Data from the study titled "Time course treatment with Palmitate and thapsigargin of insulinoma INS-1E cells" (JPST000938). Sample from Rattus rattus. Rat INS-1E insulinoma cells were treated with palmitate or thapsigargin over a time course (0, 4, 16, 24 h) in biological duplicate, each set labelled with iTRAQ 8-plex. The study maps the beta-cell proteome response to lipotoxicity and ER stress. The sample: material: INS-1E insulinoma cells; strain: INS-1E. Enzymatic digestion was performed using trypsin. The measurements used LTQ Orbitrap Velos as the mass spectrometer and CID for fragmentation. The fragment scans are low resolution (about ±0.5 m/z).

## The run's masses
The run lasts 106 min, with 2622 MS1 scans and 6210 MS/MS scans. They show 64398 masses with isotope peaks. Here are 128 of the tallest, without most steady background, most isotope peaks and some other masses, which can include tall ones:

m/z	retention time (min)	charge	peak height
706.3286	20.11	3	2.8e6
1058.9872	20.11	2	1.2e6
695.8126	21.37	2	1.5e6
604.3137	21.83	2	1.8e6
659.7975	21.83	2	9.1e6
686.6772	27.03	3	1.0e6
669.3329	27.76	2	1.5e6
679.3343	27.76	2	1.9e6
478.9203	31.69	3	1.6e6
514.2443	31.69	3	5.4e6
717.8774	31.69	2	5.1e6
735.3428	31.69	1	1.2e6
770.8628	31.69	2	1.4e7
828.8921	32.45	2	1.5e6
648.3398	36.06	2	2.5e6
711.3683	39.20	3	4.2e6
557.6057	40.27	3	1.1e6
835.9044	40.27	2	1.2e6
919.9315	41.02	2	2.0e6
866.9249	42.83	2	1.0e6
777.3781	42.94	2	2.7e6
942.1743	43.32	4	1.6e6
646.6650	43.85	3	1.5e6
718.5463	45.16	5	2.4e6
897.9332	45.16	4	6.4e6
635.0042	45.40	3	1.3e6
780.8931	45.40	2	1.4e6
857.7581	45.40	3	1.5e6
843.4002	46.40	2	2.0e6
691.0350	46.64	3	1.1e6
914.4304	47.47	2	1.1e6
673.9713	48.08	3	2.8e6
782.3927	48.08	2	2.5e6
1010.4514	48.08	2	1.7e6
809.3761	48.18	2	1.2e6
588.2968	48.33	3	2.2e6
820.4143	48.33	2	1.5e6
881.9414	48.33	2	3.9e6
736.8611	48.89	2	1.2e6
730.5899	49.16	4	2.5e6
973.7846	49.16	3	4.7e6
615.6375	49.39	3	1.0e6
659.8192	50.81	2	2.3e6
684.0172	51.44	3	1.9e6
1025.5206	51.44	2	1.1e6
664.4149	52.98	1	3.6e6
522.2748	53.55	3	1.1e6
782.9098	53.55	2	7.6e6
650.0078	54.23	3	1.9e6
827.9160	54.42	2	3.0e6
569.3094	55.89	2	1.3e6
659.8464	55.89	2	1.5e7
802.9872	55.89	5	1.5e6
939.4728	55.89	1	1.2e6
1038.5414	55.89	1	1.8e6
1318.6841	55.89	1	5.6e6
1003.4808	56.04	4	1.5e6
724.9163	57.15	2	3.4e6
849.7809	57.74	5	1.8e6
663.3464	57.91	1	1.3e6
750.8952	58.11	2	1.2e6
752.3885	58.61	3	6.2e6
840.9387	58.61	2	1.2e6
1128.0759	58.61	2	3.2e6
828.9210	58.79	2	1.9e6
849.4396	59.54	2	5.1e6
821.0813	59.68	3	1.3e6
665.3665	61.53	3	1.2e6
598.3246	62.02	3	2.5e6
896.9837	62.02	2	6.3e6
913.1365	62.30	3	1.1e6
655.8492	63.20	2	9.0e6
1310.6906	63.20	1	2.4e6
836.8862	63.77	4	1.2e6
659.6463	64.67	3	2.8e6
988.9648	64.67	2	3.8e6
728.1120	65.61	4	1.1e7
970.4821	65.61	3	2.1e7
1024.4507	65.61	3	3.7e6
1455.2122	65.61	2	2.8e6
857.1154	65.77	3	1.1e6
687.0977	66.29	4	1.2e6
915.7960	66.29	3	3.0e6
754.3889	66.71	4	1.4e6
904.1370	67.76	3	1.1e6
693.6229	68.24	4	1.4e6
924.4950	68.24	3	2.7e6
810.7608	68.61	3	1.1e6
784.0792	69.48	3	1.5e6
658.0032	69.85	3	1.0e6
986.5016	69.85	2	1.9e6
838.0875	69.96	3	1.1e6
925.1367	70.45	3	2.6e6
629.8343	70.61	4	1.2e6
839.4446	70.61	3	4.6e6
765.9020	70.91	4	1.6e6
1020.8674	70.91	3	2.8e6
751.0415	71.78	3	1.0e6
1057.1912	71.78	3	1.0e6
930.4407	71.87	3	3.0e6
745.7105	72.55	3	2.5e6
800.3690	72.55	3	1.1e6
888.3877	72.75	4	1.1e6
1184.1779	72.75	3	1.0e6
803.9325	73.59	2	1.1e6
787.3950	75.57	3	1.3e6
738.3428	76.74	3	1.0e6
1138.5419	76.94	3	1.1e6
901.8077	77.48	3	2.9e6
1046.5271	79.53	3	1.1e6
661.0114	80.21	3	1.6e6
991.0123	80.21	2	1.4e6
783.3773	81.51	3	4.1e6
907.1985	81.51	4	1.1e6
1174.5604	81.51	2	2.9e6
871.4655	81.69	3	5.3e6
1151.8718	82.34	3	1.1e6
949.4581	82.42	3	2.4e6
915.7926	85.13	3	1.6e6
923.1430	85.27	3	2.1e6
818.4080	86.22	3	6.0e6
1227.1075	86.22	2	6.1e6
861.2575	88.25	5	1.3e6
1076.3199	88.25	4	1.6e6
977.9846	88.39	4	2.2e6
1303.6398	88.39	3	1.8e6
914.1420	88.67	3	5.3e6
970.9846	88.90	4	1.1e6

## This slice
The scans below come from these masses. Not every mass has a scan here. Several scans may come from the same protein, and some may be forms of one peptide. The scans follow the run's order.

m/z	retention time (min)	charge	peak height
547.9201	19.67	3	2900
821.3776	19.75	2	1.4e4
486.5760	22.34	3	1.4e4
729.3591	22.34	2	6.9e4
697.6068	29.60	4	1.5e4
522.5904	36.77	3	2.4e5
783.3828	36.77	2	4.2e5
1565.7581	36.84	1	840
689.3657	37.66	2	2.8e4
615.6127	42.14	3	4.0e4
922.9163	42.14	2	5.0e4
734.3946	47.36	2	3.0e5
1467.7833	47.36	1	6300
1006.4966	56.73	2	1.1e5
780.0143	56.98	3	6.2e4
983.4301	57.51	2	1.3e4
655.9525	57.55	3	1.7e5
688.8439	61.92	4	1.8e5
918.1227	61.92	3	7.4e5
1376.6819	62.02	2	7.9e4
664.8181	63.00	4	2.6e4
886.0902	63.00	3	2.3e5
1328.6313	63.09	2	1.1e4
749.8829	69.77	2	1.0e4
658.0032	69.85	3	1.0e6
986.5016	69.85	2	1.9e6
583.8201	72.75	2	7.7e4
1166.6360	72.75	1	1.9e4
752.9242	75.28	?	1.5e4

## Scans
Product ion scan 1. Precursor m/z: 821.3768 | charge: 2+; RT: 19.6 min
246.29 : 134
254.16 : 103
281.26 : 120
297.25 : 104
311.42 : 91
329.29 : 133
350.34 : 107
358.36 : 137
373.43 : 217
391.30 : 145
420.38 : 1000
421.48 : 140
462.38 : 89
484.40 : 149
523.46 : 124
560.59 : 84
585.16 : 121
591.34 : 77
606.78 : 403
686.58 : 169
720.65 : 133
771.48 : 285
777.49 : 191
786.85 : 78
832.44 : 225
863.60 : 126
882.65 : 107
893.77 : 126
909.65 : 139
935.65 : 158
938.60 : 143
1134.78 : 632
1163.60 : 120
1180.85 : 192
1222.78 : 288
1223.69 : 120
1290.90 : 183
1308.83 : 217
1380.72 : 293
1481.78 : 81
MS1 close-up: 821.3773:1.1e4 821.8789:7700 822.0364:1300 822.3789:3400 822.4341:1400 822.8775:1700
Peaks accounted for: 246.29 y2 +AR, 462.38 y4 +SE, 591.34 y5 +E, 720.65 y6 +E, 935.65 y8 +SQ, 1222.78 y11 +ESA, 420.38 b1 +(itraq8)-D, 1180.85 b8, 358.36 y3-NH3, 1163.60 b8-NH3, 421.48 b1 13C, 1223.69 y11 13C
Proposed sequence: (itraq8)-DESASQEESEAR
Assignment confidence: 99%
From: Vasodilator-stimulated phosphoprotein (Vasp, F7EWC1, Rattus norvegicus)

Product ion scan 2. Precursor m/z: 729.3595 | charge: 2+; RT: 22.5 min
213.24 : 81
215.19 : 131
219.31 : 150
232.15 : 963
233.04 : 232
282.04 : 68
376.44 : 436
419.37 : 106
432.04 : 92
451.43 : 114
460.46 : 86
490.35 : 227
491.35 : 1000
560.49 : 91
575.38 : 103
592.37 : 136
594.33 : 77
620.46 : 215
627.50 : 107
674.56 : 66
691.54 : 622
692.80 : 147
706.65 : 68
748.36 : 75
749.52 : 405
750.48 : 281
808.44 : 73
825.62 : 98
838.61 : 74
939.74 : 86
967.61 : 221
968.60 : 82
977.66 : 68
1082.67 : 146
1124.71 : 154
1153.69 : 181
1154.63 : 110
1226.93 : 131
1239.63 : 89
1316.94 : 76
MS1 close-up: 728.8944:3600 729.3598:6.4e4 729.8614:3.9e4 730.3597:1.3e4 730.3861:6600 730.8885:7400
Peaks accounted for: 232.15 y2 +GR, 838.61 y8, 967.61 y9 +E, 1082.67 y10 +D, 376.44 b1 +(itraq8)-A, 491.35 b2 +D, 620.46 b3 +E, 749.52 b4 +E, 215.19 y2-NH3, 594.33 y6-H2O, 691.54 y7-H2O, 592.37 a3, 968.60 y9 13C
Proposed sequence: (itraq8)-ADEEPPPADGR
Assignment confidence: 95%
From: Uncharacterized protein KIAA1143 homolog (Q5RKH3, Rattus norvegicus)

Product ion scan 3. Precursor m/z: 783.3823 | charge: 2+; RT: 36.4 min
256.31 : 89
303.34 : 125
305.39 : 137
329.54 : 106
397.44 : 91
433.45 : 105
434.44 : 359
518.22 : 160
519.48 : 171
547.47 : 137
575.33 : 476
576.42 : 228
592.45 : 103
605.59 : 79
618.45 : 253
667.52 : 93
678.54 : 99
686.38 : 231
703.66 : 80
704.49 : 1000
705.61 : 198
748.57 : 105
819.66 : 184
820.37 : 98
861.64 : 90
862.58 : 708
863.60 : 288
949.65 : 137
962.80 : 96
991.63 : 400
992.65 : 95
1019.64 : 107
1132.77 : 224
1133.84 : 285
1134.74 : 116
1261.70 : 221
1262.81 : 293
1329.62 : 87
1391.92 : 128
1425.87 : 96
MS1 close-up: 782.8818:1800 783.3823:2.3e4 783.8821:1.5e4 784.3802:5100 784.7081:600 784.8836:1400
Peaks accounted for: 575.33 y5, 704.49 y6 +E, 819.66 y7 +D, 1019.64 y9 +AE, 1132.77 y10 +L, 434.44 b1 +(itraq8)-E, 547.47 b2 +L, 618.45 b3 +A, 862.58 b5 +ED, 991.63 b6 +E, 1391.92 b10, 686.38 y6-H2O, 519.48 a2, 576.42 y5 13C, 705.61 y6 13C, 863.60 b5 13C, 992.65 b6 13C
Proposed sequence: (itraq8)-ELAEDEPSTDR
Assignment confidence: 99%
From: Hepatoma-derived growth factor-related protein 2 (Hdgfl2, Q925G1, Rattus norvegicus)

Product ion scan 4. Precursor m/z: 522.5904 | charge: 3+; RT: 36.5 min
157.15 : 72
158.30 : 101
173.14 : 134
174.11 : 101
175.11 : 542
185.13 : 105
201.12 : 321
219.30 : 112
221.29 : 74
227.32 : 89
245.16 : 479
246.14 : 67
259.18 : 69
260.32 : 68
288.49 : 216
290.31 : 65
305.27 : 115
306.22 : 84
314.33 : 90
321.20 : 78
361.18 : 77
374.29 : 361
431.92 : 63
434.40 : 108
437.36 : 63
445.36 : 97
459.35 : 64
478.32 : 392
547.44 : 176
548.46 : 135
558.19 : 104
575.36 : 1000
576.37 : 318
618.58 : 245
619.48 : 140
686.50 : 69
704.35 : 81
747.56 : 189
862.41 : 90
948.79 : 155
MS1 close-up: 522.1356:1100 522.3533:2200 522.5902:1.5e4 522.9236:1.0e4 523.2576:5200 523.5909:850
Same neutral mass as scan 3, at another charge and at about the same time. The peaks in common include scan 3's b1, b2, b3, b5, y5 and y6.
Peaks accounted for: 175.11 y1 +R, 290.31 y2 +D, 478.32 y4 +ST, 575.36 y5 +P, 288.49 y5 2+, 704.35 y6 +E, 434.40 b1 +(itraq8)-E, 547.44 b2 +L, 618.58 b3 +A, 747.56 b4 +E, 862.41 b5 +D, 431.92 b5 2+, 157.15 y1-H2O, 158.30 y1-NH3, 686.50 y6-H2O, 374.29 y3-NH3 or b4 2+, 576.37 y5 13C
Proposed sequence: (itraq8)-ELAEDEPSTDR
Assignment confidence: 99%
From: Hepatoma-derived growth factor-related protein 2 (Hdgfl2, Q925G1, Rattus norvegicus)

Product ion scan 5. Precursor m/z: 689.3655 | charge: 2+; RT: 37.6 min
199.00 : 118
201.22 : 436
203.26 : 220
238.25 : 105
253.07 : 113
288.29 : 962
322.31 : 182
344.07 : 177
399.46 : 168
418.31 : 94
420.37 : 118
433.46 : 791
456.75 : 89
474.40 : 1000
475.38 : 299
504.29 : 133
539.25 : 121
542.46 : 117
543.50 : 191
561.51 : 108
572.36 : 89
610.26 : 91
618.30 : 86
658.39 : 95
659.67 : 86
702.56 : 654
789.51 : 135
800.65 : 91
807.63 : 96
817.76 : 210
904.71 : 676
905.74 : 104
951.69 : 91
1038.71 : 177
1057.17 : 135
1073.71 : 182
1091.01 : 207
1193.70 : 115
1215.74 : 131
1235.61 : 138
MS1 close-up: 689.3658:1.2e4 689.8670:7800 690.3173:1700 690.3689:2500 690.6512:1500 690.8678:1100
Peaks accounted for: 288.29 y2 +LR, 474.40 y4 +GE, 702.56 y6 +LD, 817.76 y7 +D, 433.46 b1 +(itraq8)-Q, 561.51 b2 +Q, 789.51 b4 +DL, 904.71 b5 +D, 399.46 y3-H2O, 572.36 y5-NH3, 543.50 b2-H2O, 658.39 b3-H2O, 659.67 b3-NH3, 1073.71 b7-NH3, 475.38 y4 13C, 905.74 b5 13C
Proposed sequence: (itraq8)-QQDLDGELR
Assignment confidence: 99%
From: Cell division cycle 5-like protein (Cdc5l, O08837, Rattus norvegicus)

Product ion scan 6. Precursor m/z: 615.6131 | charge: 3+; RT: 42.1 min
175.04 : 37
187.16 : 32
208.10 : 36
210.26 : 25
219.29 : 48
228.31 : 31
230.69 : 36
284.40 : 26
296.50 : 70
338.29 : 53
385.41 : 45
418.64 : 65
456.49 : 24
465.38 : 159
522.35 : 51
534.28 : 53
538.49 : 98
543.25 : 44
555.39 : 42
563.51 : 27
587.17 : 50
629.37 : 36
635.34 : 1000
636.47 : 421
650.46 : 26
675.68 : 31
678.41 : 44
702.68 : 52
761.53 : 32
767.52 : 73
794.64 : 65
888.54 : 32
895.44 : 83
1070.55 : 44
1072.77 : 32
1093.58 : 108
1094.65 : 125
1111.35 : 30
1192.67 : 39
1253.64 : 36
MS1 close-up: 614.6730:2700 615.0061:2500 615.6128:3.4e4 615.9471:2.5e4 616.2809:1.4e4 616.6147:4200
Peaks accounted for: 338.29 y2 +YR, 538.49 y4 +AE, 635.34 y5 +P, 465.38 b1 +(itraq8)-C(cam), 522.35 b2 +G, 895.44 b5 +EDE, 1093.58 b7-H2O, 1192.67 b8-H2O, 636.47 y5 13C
Proposed sequence: (itraq8)-C(cam)GEDEDTVPAEYR
Assignment confidence: 99%
From: Calpastatin (Cast, P27321, Rattus norvegicus)

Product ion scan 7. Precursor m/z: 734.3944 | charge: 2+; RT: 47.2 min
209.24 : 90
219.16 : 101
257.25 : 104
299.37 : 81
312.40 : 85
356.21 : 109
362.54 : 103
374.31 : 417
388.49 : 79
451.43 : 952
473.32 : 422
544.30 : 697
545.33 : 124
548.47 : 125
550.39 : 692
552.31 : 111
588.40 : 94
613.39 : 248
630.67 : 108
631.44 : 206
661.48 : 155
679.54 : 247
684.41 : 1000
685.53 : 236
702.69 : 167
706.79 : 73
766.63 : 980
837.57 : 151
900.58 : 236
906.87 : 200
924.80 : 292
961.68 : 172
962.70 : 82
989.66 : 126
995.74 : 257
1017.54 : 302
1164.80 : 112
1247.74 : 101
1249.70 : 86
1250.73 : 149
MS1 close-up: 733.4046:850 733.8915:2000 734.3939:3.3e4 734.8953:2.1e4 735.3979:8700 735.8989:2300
Peaks accounted for: 451.43 y1 +K(itraq8), 550.39 y2 +V, 679.54 y3 +E, 766.63 y4 +S, 837.57 y5 +A, 995.74 y7 +AS, 374.31 b3 +(ac)-TTE, 473.32 b4 +V, 544.30 b5 +A, 631.44 b6 +S, 1017.54 b10, 661.48 y3-H2O, 356.21 b3-H2O, 613.39 b6-H2O, 684.41 b7-H2O, 900.58 b9-H2O, 545.33 b5 13C, 685.53 b7-H2O 13C
Proposed sequence: (ac)-TTEVASASEVK(itraq8)
Assignment confidence: 99%
From: Erythrocyte membrane protein band 4.1-like 2 (Epb41l2, A0ABK0LQ45, Rattus norvegicus)

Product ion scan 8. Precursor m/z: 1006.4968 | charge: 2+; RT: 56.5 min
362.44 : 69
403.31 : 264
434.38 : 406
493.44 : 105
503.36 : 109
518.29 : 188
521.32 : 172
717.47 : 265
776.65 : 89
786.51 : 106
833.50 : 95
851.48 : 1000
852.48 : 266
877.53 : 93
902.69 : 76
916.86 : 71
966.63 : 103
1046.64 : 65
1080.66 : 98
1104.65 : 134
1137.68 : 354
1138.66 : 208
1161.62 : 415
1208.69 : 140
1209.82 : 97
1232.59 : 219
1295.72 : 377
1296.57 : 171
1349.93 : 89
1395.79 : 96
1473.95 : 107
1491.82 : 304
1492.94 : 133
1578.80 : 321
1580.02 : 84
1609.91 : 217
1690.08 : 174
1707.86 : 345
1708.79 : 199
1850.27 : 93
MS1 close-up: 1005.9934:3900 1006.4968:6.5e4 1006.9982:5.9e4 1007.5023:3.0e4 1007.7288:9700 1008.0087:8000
Peaks accounted for: 403.31 y3 +LDR, 518.29 y4 +D, 851.48 y7 +AYV, 966.63 y8 +D, 1080.66 y9 +N, 1137.68 y10 +G, 1208.69 y11 +A, 1295.72 y12 +S, 1491.82 y14 +PV, 1578.80 y15 +S, 434.38 b1 +(itraq8)-E, 521.32 b2 +S, 717.47 b4 +PV, 1046.64 b8, 1161.62 b9 +D, 1232.59 b10 +A, 1395.79 b11 +Y, 1609.91 b13 +VD, 833.50 y7-H2O, 503.36 b2-H2O, 786.51 b5-H2O, 493.44 a2, 776.65 a5, 852.48 y7 13C, 1138.66 y10 13C, 1209.82 y11 13C, 1296.57 y12 13C, 1492.94 y14 13C
Proposed sequence: (itraq8)-ESPVSAGNDAYVDLDR
Assignment confidence: 99%
From: Protein Hook homolog 3 (Hook3, A0A8I5ZWS4, Rattus norvegicus)

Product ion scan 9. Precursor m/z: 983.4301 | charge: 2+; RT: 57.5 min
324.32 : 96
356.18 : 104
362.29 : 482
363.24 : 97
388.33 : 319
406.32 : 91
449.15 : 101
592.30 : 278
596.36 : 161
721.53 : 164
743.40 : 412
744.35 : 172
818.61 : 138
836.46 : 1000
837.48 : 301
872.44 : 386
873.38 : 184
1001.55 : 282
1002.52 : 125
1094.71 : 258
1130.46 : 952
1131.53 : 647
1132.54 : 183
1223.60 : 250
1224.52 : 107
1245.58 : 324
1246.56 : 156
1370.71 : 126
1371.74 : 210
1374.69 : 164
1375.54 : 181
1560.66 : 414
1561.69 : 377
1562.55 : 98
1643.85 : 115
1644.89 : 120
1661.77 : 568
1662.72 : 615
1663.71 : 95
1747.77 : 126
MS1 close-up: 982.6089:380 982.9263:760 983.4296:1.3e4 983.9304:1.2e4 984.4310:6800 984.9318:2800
Peaks accounted for: 449.15 y3 +C(cam)NR, 596.36 y4 +F, 743.40 y5 +F, 872.44 y6 +E, 1001.55 y7 +E, 1130.46 y8 +E, 1245.58 y9 +D, 1374.69 y10 +E, 1560.66 y12 +GE, 406.32 b1 +(itraq8)-T, 592.30 b3 +GE, 721.53 b4 +E, 836.46 b5 +D, 1094.71 b7 +EE, 1223.60 b8 +E, 1370.71 b9 +F, 744.35 y5 13C, 837.48 b5 13C, 873.38 y6 13C, 1002.52 y7 13C, 1131.53 y8 13C, 1224.52 b8 13C, 1246.56 y9 13C, 1561.69 y12 13C
Proposed sequence: (itraq8)-TGEEDEEEFFC(cam)NR
Assignment confidence: 90%
From: E3 SUMO-protein ligase RanBP2 (Ranbp2, A0A8I5YC36, Rattus norvegicus)

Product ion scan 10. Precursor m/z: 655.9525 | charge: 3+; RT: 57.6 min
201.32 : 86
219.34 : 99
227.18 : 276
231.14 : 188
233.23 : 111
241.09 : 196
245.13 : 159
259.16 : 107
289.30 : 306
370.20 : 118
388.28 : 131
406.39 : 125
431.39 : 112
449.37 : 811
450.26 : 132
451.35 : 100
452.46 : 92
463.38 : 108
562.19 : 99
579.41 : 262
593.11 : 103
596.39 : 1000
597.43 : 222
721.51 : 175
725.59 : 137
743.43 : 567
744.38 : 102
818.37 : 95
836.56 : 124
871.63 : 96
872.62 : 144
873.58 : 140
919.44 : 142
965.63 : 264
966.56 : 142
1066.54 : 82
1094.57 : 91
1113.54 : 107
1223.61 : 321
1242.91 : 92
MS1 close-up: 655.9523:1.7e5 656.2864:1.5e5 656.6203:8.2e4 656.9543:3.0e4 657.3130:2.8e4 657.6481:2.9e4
Same neutral mass as scan 9, at another charge and at about the same time. The peaks in common include that scan's b4, b5, b7, b8, y3, y4, y5 and y6.
Peaks accounted for: 289.30 y2 +NR, 449.37 y3 +C(cam), 596.39 y4 +F, 743.43 y5 +F, 872.62 y6 +E, 406.39 b1 +(itraq8)-T, 463.38 b2 +G, 721.51 b4 +EE, 836.56 b5 +D, 965.63 b6 +E, 1094.57 b7 +E, 1223.61 b8 +E, 431.39 y3-H2O, 579.41 y4-NH3, 1113.54 y8-NH3, 450.26 y3 13C, 597.43 y4 13C, 744.38 y5 13C, 966.56 b6 13C
Proposed sequence: (itraq8)-TGEEDEEEFFC(cam)NR
Assignment confidence: 99%
From: E3 SUMO-protein ligase RanBP2 (Ranbp2, A0A8I5YC36, Rattus norvegicus)

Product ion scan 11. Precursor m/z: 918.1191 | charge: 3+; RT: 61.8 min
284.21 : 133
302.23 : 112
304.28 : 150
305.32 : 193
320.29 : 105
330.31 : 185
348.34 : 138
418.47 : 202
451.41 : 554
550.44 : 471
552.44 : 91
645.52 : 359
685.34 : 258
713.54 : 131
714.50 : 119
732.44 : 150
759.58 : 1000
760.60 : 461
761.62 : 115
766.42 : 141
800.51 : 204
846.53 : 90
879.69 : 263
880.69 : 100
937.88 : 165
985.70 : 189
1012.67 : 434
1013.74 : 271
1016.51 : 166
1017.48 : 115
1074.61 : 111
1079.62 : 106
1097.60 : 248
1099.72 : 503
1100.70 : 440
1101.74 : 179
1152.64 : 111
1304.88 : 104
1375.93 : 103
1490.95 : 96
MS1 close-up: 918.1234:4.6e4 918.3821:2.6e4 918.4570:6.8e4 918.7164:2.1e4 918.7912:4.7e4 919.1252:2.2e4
Peaks accounted for: 451.41 y1 +K(itraq8), 550.44 y2 +V, 713.54 y3 +Y, 800.51 y4 +S, 1012.67 y6 +DP, 1099.72 y7 +S, 418.47 b1 +(itraq8)-L, 645.52 b3 +NI, 759.58 b4 +N, 985.70 b6 +PE, 1304.88 b9 +DGM(ox), 1490.95 b11 +AD, 879.69 y5-H2O, 760.60 b4 13C, 880.69 y5-H2O 13C, 1013.74 y6 13C
Proposed sequence: (itraq8)-LNINPEDGM(ox)ADYSDPSYVK(itraq8)
Assignment confidence: 90%
From: Cell division cycle 5-like protein (Cdc5l, O08837, Rattus norvegicus)

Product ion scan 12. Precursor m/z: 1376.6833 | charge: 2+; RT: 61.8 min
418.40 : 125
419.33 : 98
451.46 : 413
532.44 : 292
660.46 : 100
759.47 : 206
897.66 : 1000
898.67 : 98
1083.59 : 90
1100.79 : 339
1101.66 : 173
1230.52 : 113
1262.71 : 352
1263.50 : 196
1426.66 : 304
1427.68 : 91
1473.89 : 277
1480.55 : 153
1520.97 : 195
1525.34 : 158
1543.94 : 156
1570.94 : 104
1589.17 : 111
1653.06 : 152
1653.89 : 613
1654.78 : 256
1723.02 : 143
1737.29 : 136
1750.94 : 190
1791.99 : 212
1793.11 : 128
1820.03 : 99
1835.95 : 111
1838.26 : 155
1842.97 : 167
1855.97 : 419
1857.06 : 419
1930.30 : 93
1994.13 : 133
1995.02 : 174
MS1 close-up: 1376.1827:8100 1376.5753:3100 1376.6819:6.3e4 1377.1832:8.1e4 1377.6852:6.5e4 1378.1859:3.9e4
Same neutral mass as scan 11, in a different charge state and at about the same time. Recurring here: that scan's b1, b4 and y1.
Peaks accounted for: 451.46 y1 +K(itraq8), 897.66 y5, 1262.71 y8 +YSD, 1653.06 y12, 1994.13 y15 +PED, 418.40 b1 +(itraq8)-L, 532.44 b2 +N, 759.47 b4 +IN, 1100.79 b7 +PED, 1653.89 b12, 1855.97 b14 +SD, 1750.94 y13-NH3, 1083.59 b7-NH3, 1473.89 b11-NH3, 1723.02 b13-H2O, 898.67 y5 13C, 1101.66 b7 13C, 1654.78 b12 13C, 1857.06 b14 13C, 1995.02 y15 13C
Proposed sequence: (itraq8)-LNINPEDGM(ox)ADYSDPSYVK(itraq8)
Assignment confidence: 90%
From: Cell division cycle 5-like protein (Cdc5l, O08837, Rattus norvegicus)

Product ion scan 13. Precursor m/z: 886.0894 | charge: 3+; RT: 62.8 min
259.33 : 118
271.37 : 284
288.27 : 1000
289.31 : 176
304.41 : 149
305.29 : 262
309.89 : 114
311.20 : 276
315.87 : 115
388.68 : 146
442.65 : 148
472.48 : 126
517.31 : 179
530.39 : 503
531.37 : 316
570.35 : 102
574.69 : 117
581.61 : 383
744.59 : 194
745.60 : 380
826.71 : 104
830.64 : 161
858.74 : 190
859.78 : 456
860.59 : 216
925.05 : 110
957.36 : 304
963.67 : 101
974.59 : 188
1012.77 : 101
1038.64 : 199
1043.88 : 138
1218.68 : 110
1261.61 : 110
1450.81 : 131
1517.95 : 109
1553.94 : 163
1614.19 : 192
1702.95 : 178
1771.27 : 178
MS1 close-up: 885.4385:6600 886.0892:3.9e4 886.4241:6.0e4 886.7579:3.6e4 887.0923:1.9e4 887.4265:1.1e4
Peaks accounted for: 288.27 y2 +LR, 530.39 y4 +LE, 744.59 y6 +VD, 859.78 y7 +D, 974.59 y8 +D, 1517.95 y12, 1038.64 y18 2+, 581.61 b2 +(itraq8)-M(ox)E, 1553.94 b11, 957.36 b14 2+ +EDD, 271.37 y2-NH3, 860.59 y7 13C
Proposed sequence: (itraq8)-M(ox)ETASELGREEEDDVDLELR
Assignment confidence: 90%
From: Pre-mRNA-splicing factor SYF1 (Xab2, Q99PK0, Rattus norvegicus)

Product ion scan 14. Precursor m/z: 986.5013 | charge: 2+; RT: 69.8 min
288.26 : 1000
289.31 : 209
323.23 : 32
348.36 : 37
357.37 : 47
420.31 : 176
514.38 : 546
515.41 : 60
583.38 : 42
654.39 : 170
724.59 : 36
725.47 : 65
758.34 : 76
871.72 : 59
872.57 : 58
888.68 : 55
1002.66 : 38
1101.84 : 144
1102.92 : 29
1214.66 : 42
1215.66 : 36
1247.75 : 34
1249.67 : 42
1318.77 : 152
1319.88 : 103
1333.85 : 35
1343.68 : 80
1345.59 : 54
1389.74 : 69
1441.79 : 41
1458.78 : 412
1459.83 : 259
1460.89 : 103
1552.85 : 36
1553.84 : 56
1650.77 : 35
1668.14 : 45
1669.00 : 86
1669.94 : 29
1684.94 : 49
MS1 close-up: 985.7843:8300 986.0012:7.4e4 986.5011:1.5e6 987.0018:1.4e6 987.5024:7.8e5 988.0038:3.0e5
Peaks accounted for: 288.26 y2 +LR, 514.38 y4 +PE, 758.34 y6 +ED, 1247.75 y10, 1318.77 y11 +A, 1389.74 y12 +A, 1552.85 y13 +Y, 420.31 b1 +(itraq8)-D, 583.38 b2 +Y, 654.39 b3 +A, 725.47 b4 +A, 888.68 b5 +Y, 1002.66 b6 +N, 1214.66 b8 +VL, 1343.68 b9 +E, 1458.78 b10 +D, 1684.94 b12 +PE, 1441.79 b10-NH3, 515.41 y4 13C, 1215.66 b8 13C, 1319.88 y11 13C, 1459.83 b10 13C
Proposed sequence: (itraq8)-DYAAYNVLEDPELR
Assignment confidence: 99%
From: Glutaredoxin-related protein 5, mitochondrial (Glrx5, D4ADD7, Rattus norvegicus)

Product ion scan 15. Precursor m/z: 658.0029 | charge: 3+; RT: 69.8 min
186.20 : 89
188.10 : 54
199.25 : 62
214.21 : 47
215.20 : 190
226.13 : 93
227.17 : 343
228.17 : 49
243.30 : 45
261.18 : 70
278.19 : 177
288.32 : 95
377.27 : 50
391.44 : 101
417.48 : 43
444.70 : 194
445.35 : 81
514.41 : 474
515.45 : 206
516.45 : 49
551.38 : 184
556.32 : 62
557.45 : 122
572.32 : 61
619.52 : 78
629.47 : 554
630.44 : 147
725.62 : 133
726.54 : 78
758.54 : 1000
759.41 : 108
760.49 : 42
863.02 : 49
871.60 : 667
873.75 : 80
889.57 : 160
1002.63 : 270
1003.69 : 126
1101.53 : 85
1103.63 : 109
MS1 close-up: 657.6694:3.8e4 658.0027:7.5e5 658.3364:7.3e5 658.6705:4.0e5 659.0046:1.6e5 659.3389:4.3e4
Same neutral mass as scan 14, in a different charge state and at about the same time. The peaks in common include scan 14's b4, b6, y2, y4 and y6.
Peaks accounted for: 288.32 y2 +LR, 417.48 y3 +E, 514.41 y4 +P, 629.47 y5 +D, 758.54 y6 +E, 871.60 y7 +L, 725.62 b4, 1002.63 b6 +YN, 551.38 b7 2+ +V, 515.45 y4 13C, 630.44 y5 13C, 726.54 b4 13C, 759.41 y6 13C, 1003.69 b6 13C
Proposed sequence: (itraq8)-DYAAYNVLEDPELR
Assignment confidence: 99%
From: Glutaredoxin-related protein 5, mitochondrial (Glrx5, D4ADD7, Rattus norvegicus)

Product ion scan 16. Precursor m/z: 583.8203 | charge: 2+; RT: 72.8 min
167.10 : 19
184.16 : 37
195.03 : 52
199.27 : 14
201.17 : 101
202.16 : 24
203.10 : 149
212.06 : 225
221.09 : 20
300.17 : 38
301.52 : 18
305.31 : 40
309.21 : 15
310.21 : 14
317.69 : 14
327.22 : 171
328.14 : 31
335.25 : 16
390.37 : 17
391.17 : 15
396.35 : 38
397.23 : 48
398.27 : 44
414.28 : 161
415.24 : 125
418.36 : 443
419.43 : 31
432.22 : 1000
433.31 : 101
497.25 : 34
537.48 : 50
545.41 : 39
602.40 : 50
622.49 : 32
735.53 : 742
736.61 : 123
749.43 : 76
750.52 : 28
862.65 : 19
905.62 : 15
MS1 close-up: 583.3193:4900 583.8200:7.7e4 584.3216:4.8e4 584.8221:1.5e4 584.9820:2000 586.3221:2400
Peaks accounted for: 221.09 y2 +DS, 335.25 y3 +N, 432.22 y4 +P, 545.41 y5 +L, 602.40 y6 +G, 749.43 y7 +F, 418.36 b1 +(itraq8)-L, 622.49 b3 +FG, 735.53 b4 +L, 203.10 y2-H2O, 414.28 y4-H2O, 390.37 a1, 537.48 a2, 419.43 b1 13C, 433.31 y4 13C, 736.61 b4 13C, 750.52 y7 13C
Proposed sequence: (itraq8)-LFGLPNDS
Assignment confidence: 99%
From: THO complex subunit 3 (Thoc3, A0ABZ3NNN9, Rattus norvegicus)

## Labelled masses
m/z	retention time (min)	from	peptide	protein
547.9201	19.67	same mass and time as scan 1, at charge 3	(itraq8)-DESASQEESEAR	Vasp
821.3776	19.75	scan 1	(itraq8)-DESASQEESEAR	Vasp
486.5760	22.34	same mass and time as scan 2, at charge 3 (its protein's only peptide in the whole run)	(itraq8)-ADEEPPPADGR	Uncharacterized protein KIAA1143 homolog (Q5RKH3) (rests on one peptide)
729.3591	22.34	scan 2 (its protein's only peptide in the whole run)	(itraq8)-ADEEPPPADGR	Uncharacterized protein KIAA1143 homolog (Q5RKH3) (rests on one peptide)
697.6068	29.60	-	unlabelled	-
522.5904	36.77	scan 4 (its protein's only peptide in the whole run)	(itraq8)-ELAEDEPSTDR	Hdgfl2 (rests on one peptide)
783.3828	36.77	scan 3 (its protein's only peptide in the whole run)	(itraq8)-ELAEDEPSTDR	Hdgfl2 (rests on one peptide)
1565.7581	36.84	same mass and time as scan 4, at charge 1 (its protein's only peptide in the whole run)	(itraq8)-ELAEDEPSTDR	Hdgfl2 (rests on one peptide)
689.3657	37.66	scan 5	(itraq8)-QQDLDGELR	Cdc5l
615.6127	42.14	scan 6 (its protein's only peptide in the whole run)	(itraq8)-C(cam)GEDEDTVPAEYR	Cast (rests on one peptide)
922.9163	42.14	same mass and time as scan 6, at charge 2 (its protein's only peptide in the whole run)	(itraq8)-C(cam)GEDEDTVPAEYR	Cast (rests on one peptide)
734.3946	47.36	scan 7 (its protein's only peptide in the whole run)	(ac)-TTEVASASEVK(itraq8)	Epb41l2 (rests on one peptide)
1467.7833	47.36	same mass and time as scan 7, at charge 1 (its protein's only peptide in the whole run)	(ac)-TTEVASASEVK(itraq8)	Epb41l2 (rests on one peptide)
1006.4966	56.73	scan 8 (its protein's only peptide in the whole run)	(itraq8)-ESPVSAGNDAYVDLDR	Hook3 (rests on one peptide)
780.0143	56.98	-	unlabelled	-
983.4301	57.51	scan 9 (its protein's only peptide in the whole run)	(itraq8)-TGEEDEEEFFC(cam)NR	Ranbp2 (rests on one peptide)
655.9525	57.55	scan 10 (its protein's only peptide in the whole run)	(itraq8)-TGEEDEEEFFC(cam)NR	Ranbp2 (rests on one peptide)
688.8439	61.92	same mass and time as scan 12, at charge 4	(itraq8)-LNINPEDGM(ox)ADYSDPSYVK(itraq8)	Cdc5l
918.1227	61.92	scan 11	(itraq8)-LNINPEDGM(ox)ADYSDPSYVK(itraq8)	Cdc5l
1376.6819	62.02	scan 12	(itraq8)-LNINPEDGM(ox)ADYSDPSYVK(itraq8)	Cdc5l
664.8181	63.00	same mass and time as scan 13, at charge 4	(itraq8)-M(ox)ETASELGREEEDDVDLELR	Xab2
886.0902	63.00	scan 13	(itraq8)-M(ox)ETASELGREEEDDVDLELR	Xab2
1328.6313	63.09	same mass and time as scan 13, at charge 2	(itraq8)-M(ox)ETASELGREEEDDVDLELR	Xab2
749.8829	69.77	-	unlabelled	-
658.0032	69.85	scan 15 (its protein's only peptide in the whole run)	(itraq8)-DYAAYNVLEDPELR	Glrx5 (rests on one peptide)
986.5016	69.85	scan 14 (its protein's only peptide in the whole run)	(itraq8)-DYAAYNVLEDPELR	Glrx5 (rests on one peptide)
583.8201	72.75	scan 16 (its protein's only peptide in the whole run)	(itraq8)-LFGLPNDS	Thoc3 (rests on one peptide)
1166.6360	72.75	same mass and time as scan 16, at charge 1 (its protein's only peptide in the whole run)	(itraq8)-LFGLPNDS	Thoc3 (rests on one peptide)
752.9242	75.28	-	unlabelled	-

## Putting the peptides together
- Scans 5, 11 and 12: 2 peptides of Cell division cycle 5-like protein (Cdc5l, O08837, Rattus norvegicus). These scans cover residues 244-252 and 448-466 of its 802 residues.